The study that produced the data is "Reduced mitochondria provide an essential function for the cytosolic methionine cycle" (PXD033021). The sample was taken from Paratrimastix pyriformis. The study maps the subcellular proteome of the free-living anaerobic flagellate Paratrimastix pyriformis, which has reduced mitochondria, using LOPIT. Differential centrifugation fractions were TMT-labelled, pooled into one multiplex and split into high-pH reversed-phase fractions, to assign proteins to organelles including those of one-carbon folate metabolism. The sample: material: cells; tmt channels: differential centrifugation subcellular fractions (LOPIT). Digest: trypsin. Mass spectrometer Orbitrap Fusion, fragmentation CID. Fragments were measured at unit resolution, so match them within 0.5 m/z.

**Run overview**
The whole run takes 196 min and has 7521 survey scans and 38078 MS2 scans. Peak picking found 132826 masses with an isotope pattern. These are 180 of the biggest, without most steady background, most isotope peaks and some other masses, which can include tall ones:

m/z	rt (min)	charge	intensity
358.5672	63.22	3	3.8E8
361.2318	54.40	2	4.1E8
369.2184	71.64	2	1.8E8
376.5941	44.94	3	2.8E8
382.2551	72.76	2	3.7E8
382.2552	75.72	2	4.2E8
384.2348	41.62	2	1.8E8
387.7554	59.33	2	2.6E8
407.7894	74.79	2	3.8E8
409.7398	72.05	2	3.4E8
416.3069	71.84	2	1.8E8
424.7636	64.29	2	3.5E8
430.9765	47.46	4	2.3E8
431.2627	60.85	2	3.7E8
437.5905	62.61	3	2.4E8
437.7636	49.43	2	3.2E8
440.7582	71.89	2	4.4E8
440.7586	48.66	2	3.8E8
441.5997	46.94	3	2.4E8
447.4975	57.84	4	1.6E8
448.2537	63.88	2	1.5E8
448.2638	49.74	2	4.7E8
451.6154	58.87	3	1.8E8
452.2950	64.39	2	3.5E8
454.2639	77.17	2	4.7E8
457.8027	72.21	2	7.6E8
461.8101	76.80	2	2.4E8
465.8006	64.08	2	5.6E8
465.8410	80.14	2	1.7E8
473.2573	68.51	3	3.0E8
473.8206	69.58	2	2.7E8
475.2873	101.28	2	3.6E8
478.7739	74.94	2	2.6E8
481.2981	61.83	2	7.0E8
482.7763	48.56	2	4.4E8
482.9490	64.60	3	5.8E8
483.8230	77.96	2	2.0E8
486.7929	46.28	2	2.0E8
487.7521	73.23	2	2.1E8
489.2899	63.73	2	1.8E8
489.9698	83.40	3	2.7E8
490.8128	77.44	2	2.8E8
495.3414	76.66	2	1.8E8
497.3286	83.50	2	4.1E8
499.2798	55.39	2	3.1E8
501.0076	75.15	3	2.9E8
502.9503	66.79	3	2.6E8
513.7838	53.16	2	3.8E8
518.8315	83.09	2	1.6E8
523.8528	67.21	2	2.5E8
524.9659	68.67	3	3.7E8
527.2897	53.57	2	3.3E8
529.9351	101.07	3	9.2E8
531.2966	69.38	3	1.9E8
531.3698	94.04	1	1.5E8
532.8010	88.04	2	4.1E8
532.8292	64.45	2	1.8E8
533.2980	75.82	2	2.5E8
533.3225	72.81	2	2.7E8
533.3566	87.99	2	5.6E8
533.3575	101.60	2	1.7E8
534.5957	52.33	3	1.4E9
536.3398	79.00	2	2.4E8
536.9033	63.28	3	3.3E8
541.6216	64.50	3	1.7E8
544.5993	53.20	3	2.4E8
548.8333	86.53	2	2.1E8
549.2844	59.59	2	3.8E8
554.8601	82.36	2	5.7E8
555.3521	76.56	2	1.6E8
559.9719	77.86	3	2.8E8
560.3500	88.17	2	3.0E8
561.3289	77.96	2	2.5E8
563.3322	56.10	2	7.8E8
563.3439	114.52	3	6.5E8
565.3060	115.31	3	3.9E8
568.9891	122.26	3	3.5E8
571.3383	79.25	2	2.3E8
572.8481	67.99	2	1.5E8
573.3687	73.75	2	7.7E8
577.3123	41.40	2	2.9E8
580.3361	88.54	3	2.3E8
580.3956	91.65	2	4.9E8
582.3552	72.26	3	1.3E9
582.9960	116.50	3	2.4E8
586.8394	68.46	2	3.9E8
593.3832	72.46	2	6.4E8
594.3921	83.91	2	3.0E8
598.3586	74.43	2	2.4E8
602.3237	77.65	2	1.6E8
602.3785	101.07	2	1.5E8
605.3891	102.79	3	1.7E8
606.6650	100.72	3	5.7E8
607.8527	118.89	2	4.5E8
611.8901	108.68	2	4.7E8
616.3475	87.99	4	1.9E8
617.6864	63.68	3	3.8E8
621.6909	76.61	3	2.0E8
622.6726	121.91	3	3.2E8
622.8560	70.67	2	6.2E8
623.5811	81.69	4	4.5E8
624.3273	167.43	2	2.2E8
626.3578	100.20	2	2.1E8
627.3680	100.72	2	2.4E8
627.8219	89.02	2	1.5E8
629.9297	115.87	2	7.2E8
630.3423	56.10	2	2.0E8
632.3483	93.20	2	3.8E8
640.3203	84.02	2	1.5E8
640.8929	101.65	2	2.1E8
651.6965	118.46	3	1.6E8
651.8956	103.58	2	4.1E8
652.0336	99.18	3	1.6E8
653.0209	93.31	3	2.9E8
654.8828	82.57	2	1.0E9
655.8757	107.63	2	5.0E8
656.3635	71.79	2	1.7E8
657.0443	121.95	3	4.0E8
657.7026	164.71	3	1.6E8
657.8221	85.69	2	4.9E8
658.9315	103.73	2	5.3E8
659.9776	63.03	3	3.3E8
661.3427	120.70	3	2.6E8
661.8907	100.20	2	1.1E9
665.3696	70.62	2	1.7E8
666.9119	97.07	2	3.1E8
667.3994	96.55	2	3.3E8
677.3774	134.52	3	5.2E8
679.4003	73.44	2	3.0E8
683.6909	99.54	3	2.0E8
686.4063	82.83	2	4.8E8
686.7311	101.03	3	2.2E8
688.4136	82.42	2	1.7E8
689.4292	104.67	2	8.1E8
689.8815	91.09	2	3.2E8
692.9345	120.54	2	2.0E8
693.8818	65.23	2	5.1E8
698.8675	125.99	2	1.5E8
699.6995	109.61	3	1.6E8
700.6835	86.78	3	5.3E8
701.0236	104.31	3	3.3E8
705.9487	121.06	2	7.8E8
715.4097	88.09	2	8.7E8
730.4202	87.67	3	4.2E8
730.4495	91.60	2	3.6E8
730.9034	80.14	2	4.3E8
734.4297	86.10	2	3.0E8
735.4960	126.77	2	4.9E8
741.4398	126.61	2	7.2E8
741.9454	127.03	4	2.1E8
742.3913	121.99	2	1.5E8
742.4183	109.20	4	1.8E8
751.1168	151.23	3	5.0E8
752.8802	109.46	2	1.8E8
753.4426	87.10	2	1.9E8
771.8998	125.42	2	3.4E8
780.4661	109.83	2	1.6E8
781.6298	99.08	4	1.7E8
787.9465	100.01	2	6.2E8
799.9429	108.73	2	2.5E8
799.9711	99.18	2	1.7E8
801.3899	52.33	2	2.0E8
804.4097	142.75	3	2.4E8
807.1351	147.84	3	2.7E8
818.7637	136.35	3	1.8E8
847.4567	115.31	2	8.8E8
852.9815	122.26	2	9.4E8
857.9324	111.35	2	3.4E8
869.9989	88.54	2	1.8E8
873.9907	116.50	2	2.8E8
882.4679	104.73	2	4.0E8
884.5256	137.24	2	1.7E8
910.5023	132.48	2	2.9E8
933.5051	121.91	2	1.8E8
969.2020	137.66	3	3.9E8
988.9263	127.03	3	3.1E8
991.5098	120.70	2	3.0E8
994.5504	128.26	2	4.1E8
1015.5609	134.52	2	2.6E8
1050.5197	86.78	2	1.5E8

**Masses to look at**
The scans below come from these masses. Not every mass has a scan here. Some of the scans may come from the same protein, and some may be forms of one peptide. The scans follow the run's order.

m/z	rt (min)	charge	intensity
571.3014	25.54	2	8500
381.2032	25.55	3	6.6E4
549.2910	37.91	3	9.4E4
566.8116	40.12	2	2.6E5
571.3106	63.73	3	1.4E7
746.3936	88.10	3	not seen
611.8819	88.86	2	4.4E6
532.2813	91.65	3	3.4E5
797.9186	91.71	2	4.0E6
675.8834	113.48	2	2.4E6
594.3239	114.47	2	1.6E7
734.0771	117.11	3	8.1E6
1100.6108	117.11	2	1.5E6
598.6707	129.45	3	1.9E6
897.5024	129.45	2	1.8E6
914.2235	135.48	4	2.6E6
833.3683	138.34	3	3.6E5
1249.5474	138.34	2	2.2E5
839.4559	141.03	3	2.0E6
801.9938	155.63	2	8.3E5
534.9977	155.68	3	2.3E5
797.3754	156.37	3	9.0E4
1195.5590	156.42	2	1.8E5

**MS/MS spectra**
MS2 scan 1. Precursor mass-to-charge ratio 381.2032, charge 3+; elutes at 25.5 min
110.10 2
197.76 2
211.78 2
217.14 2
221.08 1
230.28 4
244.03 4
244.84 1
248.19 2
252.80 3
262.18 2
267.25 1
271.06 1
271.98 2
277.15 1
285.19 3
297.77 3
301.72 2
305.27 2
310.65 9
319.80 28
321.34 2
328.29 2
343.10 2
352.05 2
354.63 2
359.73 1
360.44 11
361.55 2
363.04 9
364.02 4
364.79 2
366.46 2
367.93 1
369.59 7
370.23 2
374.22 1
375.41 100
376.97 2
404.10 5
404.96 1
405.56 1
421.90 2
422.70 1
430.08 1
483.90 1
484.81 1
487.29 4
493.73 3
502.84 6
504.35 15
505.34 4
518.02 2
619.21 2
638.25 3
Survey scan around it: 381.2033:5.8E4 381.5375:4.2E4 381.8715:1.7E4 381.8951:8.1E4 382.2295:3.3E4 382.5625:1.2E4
Peak assignments: prec-H2O^3 at 375.41, b5^2 at 319.80, y2 at 504.35, y4^2 at 360.44, b5-H2O^2 or y3^2 at 310.65, y6^2 at 502.84, b3-H2O at 404.10, y2-NH3 at 487.29, b2 at 285.19, y2^2 at 252.80, b5 at 638.25, b3-H2O M+1 at 404.96
Leading candidate: HFHTDQK[TMT6plex]
Estimated confidence: fairly high, 90%

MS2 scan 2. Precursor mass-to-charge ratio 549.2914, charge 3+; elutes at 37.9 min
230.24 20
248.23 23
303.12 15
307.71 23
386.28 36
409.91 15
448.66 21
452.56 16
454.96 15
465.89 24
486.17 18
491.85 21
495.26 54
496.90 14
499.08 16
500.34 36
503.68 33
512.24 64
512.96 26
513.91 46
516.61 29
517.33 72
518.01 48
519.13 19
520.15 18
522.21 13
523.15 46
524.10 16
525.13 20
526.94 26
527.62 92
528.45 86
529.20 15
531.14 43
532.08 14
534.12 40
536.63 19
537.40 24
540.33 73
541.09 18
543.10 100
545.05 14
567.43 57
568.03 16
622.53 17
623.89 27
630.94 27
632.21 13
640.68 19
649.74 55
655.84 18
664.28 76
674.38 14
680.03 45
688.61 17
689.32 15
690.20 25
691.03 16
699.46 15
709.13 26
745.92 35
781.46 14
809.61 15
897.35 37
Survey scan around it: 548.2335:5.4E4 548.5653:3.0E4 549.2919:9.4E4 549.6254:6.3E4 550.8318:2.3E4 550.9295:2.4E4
Peak assignments: b3 at 512.24, y4 at 523.15, y3 at 386.28, b8-H2O^2 at 503.68, b10^2 at 630.94, b8^2 at 512.96, y6 at 709.13, y10^2 at 568.03, y4 M+1 at 524.10, y8^2 at 454.96
Leading candidate: [TMT6plex]-GPQPEAQSVHPNR
Estimated confidence: high, 99%

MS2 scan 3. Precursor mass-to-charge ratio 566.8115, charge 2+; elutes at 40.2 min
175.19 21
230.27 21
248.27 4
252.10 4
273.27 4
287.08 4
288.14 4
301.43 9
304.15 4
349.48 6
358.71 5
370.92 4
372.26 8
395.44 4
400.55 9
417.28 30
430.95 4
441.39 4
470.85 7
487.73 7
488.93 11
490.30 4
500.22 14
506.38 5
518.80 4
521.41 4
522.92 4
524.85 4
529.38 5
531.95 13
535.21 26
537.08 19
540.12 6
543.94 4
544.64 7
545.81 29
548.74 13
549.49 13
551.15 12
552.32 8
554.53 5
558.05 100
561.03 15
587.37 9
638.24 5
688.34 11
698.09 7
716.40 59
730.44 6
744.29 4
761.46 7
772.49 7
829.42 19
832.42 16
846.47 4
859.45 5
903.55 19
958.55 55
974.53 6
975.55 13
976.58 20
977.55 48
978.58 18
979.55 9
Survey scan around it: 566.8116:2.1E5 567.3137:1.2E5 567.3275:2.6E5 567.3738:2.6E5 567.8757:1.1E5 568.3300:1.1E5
Peak assignments: prec-H2O^2 at 558.05, b5 at 716.40, b7 at 958.55, y3 at 417.28, y1 at 175.19, b6 at 829.42, y7 at 832.42, b3 at 500.22, b4 at 587.37, b2 at 372.26, y6 at 761.46, y2 at 304.15, a1 at 273.27, y2-NH3 at 287.08, y6-NH3 at 744.29
Leading candidate: [TMT6plex]-AAQSEIER
Estimated confidence: high, 99%

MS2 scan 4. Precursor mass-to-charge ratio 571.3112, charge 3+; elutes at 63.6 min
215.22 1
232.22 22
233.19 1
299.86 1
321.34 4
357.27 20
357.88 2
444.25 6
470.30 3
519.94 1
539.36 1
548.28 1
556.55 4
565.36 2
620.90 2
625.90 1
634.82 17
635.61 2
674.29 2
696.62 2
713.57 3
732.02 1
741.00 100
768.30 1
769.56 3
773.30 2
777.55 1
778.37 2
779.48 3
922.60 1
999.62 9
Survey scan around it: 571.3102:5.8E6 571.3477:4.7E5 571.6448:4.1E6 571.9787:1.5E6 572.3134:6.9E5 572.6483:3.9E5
Peak assignments: b11^2 at 741.00, y2 at 232.22, b4^2 at 357.27, b9^2 at 634.82, y9 at 999.62, y4 at 444.25, b6^2 at 470.30, b4 at 713.57, b12^2 at 769.56, y6 at 674.29, y7 at 773.30
Leading candidate: [TMT6plex]-IVRDPEVTEPDGR
Estimated confidence: high, 99%

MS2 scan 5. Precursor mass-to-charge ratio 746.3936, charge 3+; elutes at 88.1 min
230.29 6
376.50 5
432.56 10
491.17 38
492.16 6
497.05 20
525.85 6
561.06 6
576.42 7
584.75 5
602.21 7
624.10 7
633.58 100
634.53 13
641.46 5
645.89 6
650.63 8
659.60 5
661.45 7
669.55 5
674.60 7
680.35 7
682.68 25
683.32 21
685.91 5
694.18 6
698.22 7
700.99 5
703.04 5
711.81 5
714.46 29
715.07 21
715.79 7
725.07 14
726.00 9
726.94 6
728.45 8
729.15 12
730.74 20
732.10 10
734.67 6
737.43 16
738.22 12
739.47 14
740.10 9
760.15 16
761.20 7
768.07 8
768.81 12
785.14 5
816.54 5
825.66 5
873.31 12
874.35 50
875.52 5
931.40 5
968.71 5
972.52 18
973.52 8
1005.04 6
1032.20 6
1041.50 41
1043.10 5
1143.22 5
Peak assignments: b7^2 at 633.58, b12^2 at 874.35, y4 at 491.17, b8^2 at 682.68, b4^2 at 497.05, b9-H2O^2 or b9-NH3^2 at 730.74, y9 at 972.52, y7 at 760.15, b9^2 at 739.47, y8 at 873.31, b3^2 at 432.56, y9 M+1 at 973.52, b10^2 at 768.07, y7 M+1 at 761.20, y4 M+1 at 492.16, b15^2 at 1032.20, b11^2 at 816.54
Leading candidate: [TMT6plex]-FK[TMT6plex]EEGTDVIGPDGMQR
Estimated confidence: high, 98%

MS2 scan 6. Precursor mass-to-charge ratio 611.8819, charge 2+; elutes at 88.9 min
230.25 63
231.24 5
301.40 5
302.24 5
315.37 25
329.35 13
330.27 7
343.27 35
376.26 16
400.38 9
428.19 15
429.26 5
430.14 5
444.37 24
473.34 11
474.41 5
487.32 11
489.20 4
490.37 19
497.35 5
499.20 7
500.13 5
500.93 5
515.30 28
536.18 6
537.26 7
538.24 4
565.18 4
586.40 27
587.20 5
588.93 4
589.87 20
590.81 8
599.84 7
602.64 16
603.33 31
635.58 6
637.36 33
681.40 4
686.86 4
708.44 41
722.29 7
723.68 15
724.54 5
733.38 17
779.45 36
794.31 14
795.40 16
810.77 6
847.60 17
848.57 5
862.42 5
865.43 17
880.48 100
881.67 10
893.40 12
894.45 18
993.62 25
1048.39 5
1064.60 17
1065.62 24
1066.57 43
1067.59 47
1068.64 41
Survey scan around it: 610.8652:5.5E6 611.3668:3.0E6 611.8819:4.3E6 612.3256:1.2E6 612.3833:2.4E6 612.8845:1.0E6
Peak assignments: y6 at 880.48, y4 at 708.44, y5 at 779.45, b1 at 343.27, y3 at 637.36, prec-H2O^2 at 603.33, b3 at 515.30, b4 at 586.40, a1 at 315.37, b2 at 444.37, y2 at 490.37, b5 at 733.38, b6 at 847.60, y1 at 376.26, y2-NH3 at 473.34, a3 at 487.32, y6 M+1 at 881.67, b4 M+1 at 587.20, b3-H2O at 497.35, y6-H2O at 862.42, b6 M+1 at 848.57
Leading candidate: [TMT6plex]-ITAAFNK[TMT6plex]
Estimated confidence: high, 99%

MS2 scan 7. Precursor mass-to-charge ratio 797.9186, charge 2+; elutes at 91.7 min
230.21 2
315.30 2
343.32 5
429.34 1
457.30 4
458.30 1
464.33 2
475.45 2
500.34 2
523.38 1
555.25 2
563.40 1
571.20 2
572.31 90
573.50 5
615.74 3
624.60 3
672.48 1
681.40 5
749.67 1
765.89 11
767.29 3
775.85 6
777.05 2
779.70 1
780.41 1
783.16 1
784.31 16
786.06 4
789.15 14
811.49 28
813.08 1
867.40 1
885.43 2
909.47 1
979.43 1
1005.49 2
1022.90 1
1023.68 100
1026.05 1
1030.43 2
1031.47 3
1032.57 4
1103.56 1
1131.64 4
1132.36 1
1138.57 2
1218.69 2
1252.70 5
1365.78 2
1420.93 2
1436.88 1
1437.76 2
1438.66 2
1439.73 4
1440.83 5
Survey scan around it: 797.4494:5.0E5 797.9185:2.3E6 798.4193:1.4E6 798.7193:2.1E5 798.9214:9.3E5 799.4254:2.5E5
Peak assignments: y9 at 1023.68, b3 at 572.31, y7 at 811.49, b5 at 784.31, prec-H2O^2 at 789.15, y11 at 1252.70, b3 M+1 at 573.50, b1 at 343.32, b8 at 1131.64, b7 at 1032.57, b2 at 457.30, b5-NH3 at 767.29, y9-H2O at 1005.49, a1 at 315.30, y4 at 464.33, b2 M+1 at 458.30
Leading candidate: [TMT6plex]-LNDPDTFVSTTR
Estimated confidence: high, 99%

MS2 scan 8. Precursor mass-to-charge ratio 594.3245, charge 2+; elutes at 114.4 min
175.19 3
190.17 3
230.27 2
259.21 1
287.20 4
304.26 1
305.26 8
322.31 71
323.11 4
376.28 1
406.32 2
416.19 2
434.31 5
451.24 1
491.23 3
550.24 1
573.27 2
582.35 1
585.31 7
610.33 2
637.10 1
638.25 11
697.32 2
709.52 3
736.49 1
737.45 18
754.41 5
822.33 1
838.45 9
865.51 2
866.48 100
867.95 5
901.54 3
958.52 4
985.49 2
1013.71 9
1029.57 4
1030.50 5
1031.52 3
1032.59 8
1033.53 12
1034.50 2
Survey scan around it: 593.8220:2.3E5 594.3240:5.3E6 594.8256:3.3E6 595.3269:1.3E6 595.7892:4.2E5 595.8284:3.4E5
Peak assignments: b6 at 866.48, y2 at 322.31, b5 at 737.45, b4 at 638.25, a6 at 838.45, b7 at 1013.71, y2-NH3 at 305.26, prec-H2O^2 at 585.31, y6 at 754.41, b2 at 434.31, b1 at 287.20, a5 at 709.52, y1 at 175.19, y7 at 901.54, b3 at 491.23, b2-H2O at 416.19, a4 at 610.33, a2 at 406.32, a1 at 259.21, y3 at 451.24
Leading candidate: [TMT6plex]-GFGFVEFR
Estimated confidence: high, 99%

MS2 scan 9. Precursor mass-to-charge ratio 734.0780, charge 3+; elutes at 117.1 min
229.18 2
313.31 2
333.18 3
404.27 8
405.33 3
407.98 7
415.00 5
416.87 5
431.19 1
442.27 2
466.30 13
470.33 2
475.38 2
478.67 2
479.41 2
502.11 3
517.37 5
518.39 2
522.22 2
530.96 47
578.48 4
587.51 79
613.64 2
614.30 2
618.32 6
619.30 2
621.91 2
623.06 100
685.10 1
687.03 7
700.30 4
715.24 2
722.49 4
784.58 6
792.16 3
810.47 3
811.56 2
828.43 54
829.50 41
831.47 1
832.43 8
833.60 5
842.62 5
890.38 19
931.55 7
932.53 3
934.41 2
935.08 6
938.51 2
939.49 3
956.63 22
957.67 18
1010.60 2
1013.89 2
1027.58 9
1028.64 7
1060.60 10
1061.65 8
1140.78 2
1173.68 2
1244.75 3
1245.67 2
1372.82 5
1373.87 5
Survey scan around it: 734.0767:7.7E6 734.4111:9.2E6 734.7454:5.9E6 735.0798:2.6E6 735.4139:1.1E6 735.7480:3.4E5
Peak assignments: b11^2 at 623.06, b10^2 at 587.51, y8 at 828.43, b9^2 at 530.96, y9 at 956.63, b16-H2O^2 at 890.38, b8^2 at 466.30, b9 at 1060.60, y10 at 1027.58, b9 M+1 at 1061.65, y4 at 404.27, b7 at 832.43, b12^2 at 687.03, y10 M+1 at 1028.64, b8 at 931.55, y6 at 618.32, y5 at 517.37, b15^2 at 842.62, b12 M+1 at 1373.87, b12 at 1372.82, b10-H2O^2 at 578.48, y8-H2O at 810.47, b11 at 1244.75, y3 at 333.18, b14^2 at 792.16, y4 M+1 at 405.33, b8 M+1 at 932.53, y6 M+1 at 619.30, b10 at 1173.68, y11 at 1140.78, b11 M+1 at 1245.67
Leading candidate: [TMT6plex]-SNASGSVVELAQPLTIAGTR
Estimated confidence: high, 99%

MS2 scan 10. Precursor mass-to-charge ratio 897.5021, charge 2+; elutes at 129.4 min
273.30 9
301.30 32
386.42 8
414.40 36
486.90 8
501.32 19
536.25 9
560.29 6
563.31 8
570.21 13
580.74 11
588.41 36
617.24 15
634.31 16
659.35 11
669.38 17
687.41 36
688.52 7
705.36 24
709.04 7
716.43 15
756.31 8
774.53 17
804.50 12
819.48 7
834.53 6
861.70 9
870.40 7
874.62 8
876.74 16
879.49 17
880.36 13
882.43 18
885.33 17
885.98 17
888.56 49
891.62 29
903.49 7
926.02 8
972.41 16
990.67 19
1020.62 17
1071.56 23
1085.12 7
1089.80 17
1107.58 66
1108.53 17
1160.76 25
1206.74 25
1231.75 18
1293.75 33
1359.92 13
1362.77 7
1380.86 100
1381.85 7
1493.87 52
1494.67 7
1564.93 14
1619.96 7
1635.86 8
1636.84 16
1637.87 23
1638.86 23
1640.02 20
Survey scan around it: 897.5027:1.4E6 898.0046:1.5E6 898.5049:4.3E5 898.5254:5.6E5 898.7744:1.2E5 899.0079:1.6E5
Peak assignments: y13 at 1380.86, y10 at 1107.58, y14 at 1493.87, prec-H2O^2 at 888.56, b5 at 687.41, b4 at 588.41, b2 at 414.40, y12 at 1293.75, b1 at 301.30, y8 at 891.62, b10 at 1160.76, y11 at 1206.74, y6 at 705.36, b9-H2O at 1071.56, b8 at 990.67, b3 at 501.32, b11 at 1231.75, y9 at 1020.62, b5-H2O at 669.38, y10 M+1 at 1108.53, b9 at 1089.80, b6 at 774.53, y5 at 634.31, b12 at 1359.92, y7 at 804.50, a1 at 273.30, a2 at 386.42, y4 at 563.31, y8-NH3 at 874.62, b14 at 1619.96, b7 at 903.49, y13-H2O at 1362.77, y13 M+1 at 1381.85, a4 at 560.29
Leading candidate: [TMT6plex]-AISSVSESVAAQFLR
Estimated confidence: high, 99%

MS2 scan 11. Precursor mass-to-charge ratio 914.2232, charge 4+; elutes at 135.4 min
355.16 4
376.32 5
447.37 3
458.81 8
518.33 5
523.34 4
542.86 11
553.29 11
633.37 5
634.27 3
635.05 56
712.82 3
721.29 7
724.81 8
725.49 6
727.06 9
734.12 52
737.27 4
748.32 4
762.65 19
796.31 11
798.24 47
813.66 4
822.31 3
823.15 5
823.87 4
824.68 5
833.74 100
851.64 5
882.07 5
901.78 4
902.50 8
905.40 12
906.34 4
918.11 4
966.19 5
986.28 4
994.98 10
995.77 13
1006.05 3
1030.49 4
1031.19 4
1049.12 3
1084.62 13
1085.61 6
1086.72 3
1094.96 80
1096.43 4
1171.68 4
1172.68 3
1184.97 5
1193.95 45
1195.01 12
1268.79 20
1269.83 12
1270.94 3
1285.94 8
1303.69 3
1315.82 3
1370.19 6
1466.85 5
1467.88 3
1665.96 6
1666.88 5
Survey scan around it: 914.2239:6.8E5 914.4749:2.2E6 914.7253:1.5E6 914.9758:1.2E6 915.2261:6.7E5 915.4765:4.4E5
Peak assignments: b14^2 at 833.74, b19^2 at 1094.96, y11^2 at 635.05, y13^2 at 734.12, b13^2 at 798.24, b21^2 at 1193.95, y11 at 1268.79, b12^2 at 762.65, y9 at 1084.62, y11 M+1 at 1269.83, y9^2 at 542.86, y18^2 at 994.98, b11^2 at 727.06, b23^2 at 1285.94, y7^2 at 458.81, y9 M+1 at 1085.61, b14 at 1665.96, b15^2 at 882.07, y3 at 518.33, y4 at 633.37, y1 at 376.32, b14 M+1 at 1666.88, y13 at 1466.85, b17^2 at 966.19, y5 at 748.32, y19^2 at 1030.49, y10 at 1171.68, b10 at 1315.82, y13 M+1 at 1467.88, y2 at 447.37, y10 M+1 at 1172.68
Leading candidate: [TMT6plex]-DAISMLQLVDHAAAPAPPC[Carbamidomethyl]PTPSPAPADDAAK[TMT6plex]
Estimated confidence: high, 99%

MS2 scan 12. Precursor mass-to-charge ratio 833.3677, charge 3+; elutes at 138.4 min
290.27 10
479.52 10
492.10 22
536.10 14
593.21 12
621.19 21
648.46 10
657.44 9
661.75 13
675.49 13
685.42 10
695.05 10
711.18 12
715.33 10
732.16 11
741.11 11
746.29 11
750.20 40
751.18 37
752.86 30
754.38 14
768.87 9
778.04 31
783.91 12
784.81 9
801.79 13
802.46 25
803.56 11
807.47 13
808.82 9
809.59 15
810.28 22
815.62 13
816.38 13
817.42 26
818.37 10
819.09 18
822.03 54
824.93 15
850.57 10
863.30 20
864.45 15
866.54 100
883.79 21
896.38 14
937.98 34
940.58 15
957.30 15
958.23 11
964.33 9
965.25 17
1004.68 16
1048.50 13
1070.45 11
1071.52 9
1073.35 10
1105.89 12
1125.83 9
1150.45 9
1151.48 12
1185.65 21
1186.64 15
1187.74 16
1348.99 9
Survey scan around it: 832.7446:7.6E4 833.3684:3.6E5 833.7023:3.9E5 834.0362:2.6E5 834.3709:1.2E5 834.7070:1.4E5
Peak assignments: y6 at 750.20, b5 at 810.28, y4 at 492.10, y5 at 621.19, y7 at 863.30, y17^2 at 1004.68, b6 at 957.30, b6 M+1 at 958.23, b7 at 1070.45, y6-H2O at 732.16, y10 at 1150.45, y11^2 at 657.44, y8 at 964.33, b7 M+1 at 1071.52
Leading candidate: [TMT6plex]-C[Carbamidomethyl]TFDGFLDYGETIEESDDR
Estimated confidence: high, 99%

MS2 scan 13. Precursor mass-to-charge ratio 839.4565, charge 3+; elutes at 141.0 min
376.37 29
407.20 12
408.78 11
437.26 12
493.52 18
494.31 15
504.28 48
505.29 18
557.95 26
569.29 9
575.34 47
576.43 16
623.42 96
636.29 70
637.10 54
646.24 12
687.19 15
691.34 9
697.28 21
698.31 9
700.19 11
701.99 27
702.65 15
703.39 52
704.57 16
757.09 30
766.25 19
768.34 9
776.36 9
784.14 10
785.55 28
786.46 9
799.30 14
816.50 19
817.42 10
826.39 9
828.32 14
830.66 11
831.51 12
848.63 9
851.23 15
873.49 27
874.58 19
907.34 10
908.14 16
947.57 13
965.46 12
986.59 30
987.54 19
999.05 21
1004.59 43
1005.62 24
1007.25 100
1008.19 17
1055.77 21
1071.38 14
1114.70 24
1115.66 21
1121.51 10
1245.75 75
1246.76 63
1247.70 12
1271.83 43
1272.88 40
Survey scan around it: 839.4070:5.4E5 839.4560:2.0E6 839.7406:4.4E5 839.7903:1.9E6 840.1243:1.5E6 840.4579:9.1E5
Peak assignments: b17^2 at 1007.25, b9^2 at 623.42, b9 at 1245.75, y10^2 at 636.29, b9 M+1 at 1246.76, y4 at 703.39, y2 at 504.28, y3 at 575.34, y10 at 1271.83, y7 at 1004.59, y10 M+1 at 1272.88, b7 at 986.59, b12^2 at 757.09, y1 at 376.37, b13^2 at 785.55, b6 at 873.49, y11^2 at 701.99, b8 at 1114.70, y7 M+1 at 1005.62, b8 M+1 at 1115.66, y12^2 at 766.25, y5 at 816.50, b6 M+1 at 874.58, b7 M+1 at 987.54, y2 M+1 at 505.29, y3 M+1 at 576.43, y4 M+1 at 704.57, b14^2 at 851.23, b18^2 at 1071.38, y6 at 947.57, y5 M+1 at 817.42
Leading candidate: [TMT6plex]-ASQNGWIQMPGLGMLQAQK[TMT6plex]
Estimated confidence: high, 99%

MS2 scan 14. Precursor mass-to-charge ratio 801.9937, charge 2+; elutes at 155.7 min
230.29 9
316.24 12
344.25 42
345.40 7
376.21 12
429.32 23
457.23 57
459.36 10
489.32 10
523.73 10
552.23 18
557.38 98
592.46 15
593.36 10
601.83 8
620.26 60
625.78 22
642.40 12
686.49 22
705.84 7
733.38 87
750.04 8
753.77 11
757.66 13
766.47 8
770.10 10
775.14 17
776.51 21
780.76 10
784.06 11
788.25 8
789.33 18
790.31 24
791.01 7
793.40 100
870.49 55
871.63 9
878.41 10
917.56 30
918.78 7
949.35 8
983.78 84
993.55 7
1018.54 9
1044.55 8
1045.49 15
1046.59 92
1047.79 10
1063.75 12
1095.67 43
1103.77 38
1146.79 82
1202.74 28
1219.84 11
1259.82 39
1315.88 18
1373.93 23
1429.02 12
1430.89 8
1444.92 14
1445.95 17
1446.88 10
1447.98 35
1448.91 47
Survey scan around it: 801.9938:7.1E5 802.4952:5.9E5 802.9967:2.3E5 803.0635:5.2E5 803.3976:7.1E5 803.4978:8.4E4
Peak assignments: prec-H2O^2 at 793.40, y5 at 557.38, b7 at 1046.59, b4 at 733.38, y9 at 983.78, y10 at 1146.79, b3 at 620.26, b2 at 457.23, y8 at 870.49, b1 at 344.25, y11 at 1259.82, b8 at 1103.77, b6 at 917.56, b9 at 1202.74, a2 at 429.32, y6 at 686.49, a5 at 776.51, b10 at 1315.88, a3 at 592.46, a1 at 316.24, b11 at 1429.02, b7 M+1 at 1047.79, y8 M+1 at 871.63
Leading candidate: [TMT6plex]-NLYLALEGVILR
Estimated confidence: high, 99%

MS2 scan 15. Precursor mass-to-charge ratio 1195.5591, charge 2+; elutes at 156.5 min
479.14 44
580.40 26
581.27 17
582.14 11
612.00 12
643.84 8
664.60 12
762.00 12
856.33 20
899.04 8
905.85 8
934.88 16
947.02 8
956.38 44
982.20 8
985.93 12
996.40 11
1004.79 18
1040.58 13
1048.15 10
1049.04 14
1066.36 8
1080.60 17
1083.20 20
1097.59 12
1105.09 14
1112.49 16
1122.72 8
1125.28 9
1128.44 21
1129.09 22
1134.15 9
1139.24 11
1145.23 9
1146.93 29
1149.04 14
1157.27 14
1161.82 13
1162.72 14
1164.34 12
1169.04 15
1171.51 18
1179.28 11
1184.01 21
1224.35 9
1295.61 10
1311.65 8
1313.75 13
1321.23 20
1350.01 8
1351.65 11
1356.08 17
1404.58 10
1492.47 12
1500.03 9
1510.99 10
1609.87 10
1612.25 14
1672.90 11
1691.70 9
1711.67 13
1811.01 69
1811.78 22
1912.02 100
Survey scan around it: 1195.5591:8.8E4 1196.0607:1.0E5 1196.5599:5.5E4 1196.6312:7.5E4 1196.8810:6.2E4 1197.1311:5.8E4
Peak assignments: b15 at 1912.02, b14 at 1811.01, y4 at 479.14, y5 at 580.40, b13 at 1711.67, b7 at 996.40, y11 at 1295.61
Leading candidate: [TMT6plex]-YGDDMGQVEVC[Carbamidomethyl]EVVTPLSY
Estimated confidence: fairly high, 90%

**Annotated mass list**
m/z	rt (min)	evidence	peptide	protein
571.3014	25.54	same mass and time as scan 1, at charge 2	HFHTDQK[TMT6plex]	F-box domain-containing protein (A0ABQ8U5X7)
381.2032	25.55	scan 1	HFHTDQK[TMT6plex]	F-box domain-containing protein (A0ABQ8U5X7)
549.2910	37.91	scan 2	[TMT6plex]-GPQPEAQSVHPNR	RNA-binding protein 28 (A0ABQ8UX37)
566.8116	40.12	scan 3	[TMT6plex]-AAQSEIER	F-box domain-containing protein (A0ABQ8U5X7)
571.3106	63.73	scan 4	[TMT6plex]-IVRDPEVTEPDGR	RNA-binding protein 28 (A0ABQ8UX37)
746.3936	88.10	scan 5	[TMT6plex]-FK[TMT6plex]EEGTDVIGPDGMQR	Defective in cullin neddylation protein (A0ABQ8UFR0)
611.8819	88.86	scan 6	[TMT6plex]-ITAAFNK[TMT6plex]	Defective in cullin neddylation protein (A0ABQ8UFR0)
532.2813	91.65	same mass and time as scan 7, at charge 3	[TMT6plex]-LNDPDTFVSTTR	RNA-binding protein 28 (A0ABQ8UX37)
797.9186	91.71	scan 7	[TMT6plex]-LNDPDTFVSTTR	RNA-binding protein 28 (A0ABQ8UX37)
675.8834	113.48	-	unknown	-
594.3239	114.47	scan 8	[TMT6plex]-GFGFVEFR	RNA-binding protein 28 (A0ABQ8UX37)
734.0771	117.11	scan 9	[TMT6plex]-SNASGSVVELAQPLTIAGTR	Phytoene dehydrogenase (A0ABQ8UIA1)
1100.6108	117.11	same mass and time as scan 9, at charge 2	[TMT6plex]-SNASGSVVELAQPLTIAGTR	Phytoene dehydrogenase (A0ABQ8UIA1)
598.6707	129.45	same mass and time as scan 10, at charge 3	[TMT6plex]-AISSVSESVAAQFLR	Defective in cullin neddylation protein (A0ABQ8UFR0)
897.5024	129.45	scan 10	[TMT6plex]-AISSVSESVAAQFLR	Defective in cullin neddylation protein (A0ABQ8UFR0)
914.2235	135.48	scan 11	[TMT6plex]-DAISMLQLVDHAAAPAPPC[Carbamidomethyl]PTPSPAPADDAAK[TMT6plex]	Phytoene dehydrogenase (A0ABQ8UIA1)
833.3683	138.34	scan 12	[TMT6plex]-C[Carbamidomethyl]TFDGFLDYGETIEESDDR	F-box domain-containing protein (A0ABQ8U5X7)
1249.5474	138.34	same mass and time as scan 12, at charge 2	[TMT6plex]-C[Carbamidomethyl]TFDGFLDYGETIEESDDR	F-box domain-containing protein (A0ABQ8U5X7)
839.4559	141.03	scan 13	[TMT6plex]-ASQNGWIQMPGLGMLQAQK[TMT6plex]	Phytoene dehydrogenase (A0ABQ8UIA1)
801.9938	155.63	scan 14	[TMT6plex]-NLYLALEGVILR	RNA-binding protein 28 (A0ABQ8UX37)
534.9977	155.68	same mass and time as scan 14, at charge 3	[TMT6plex]-NLYLALEGVILR	RNA-binding protein 28 (A0ABQ8UX37)
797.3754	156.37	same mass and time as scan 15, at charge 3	[TMT6plex]-YGDDMGQVEVC[Carbamidomethyl]EVVTPLSY	Phytoene dehydrogenase (A0ABQ8UIA1)
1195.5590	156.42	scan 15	[TMT6plex]-YGDDMGQVEVC[Carbamidomethyl]EVVTPLSY	Phytoene dehydrogenase (A0ABQ8UIA1)

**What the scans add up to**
- Scans 1, 3 and 12: 3 peptides of F-box domain-containing protein (PAPYR_10428, A0ABQ8U5X7). These scans cover residues 168-174, 815-833 and 1275-1282 of its 1430 residues.
- Scans 2, 4, 7, 8 and 14: 5 peptides of RNA-binding protein 28 (PAPYR_408, A0ABQ8UX37). These scans cover residues 100-111, 205-216, 249-261, 266-273 and 404-416 of its 543 residues.
- Scans 5, 6 and 10: 3 peptides of Defective in cullin neddylation protein (PAPYR_8593, A0ABQ8UFR0). These scans cover residues 14-28 and 62-84 of its 257 residues.
- Scans 9, 11, 13 and 15: 4 peptides of Phytoene dehydrogenase (PAPYR_5236, A0ABQ8UIA1). These scans cover residues 384-403, 549-567, 576-594 and 627-658 of its 662 residues.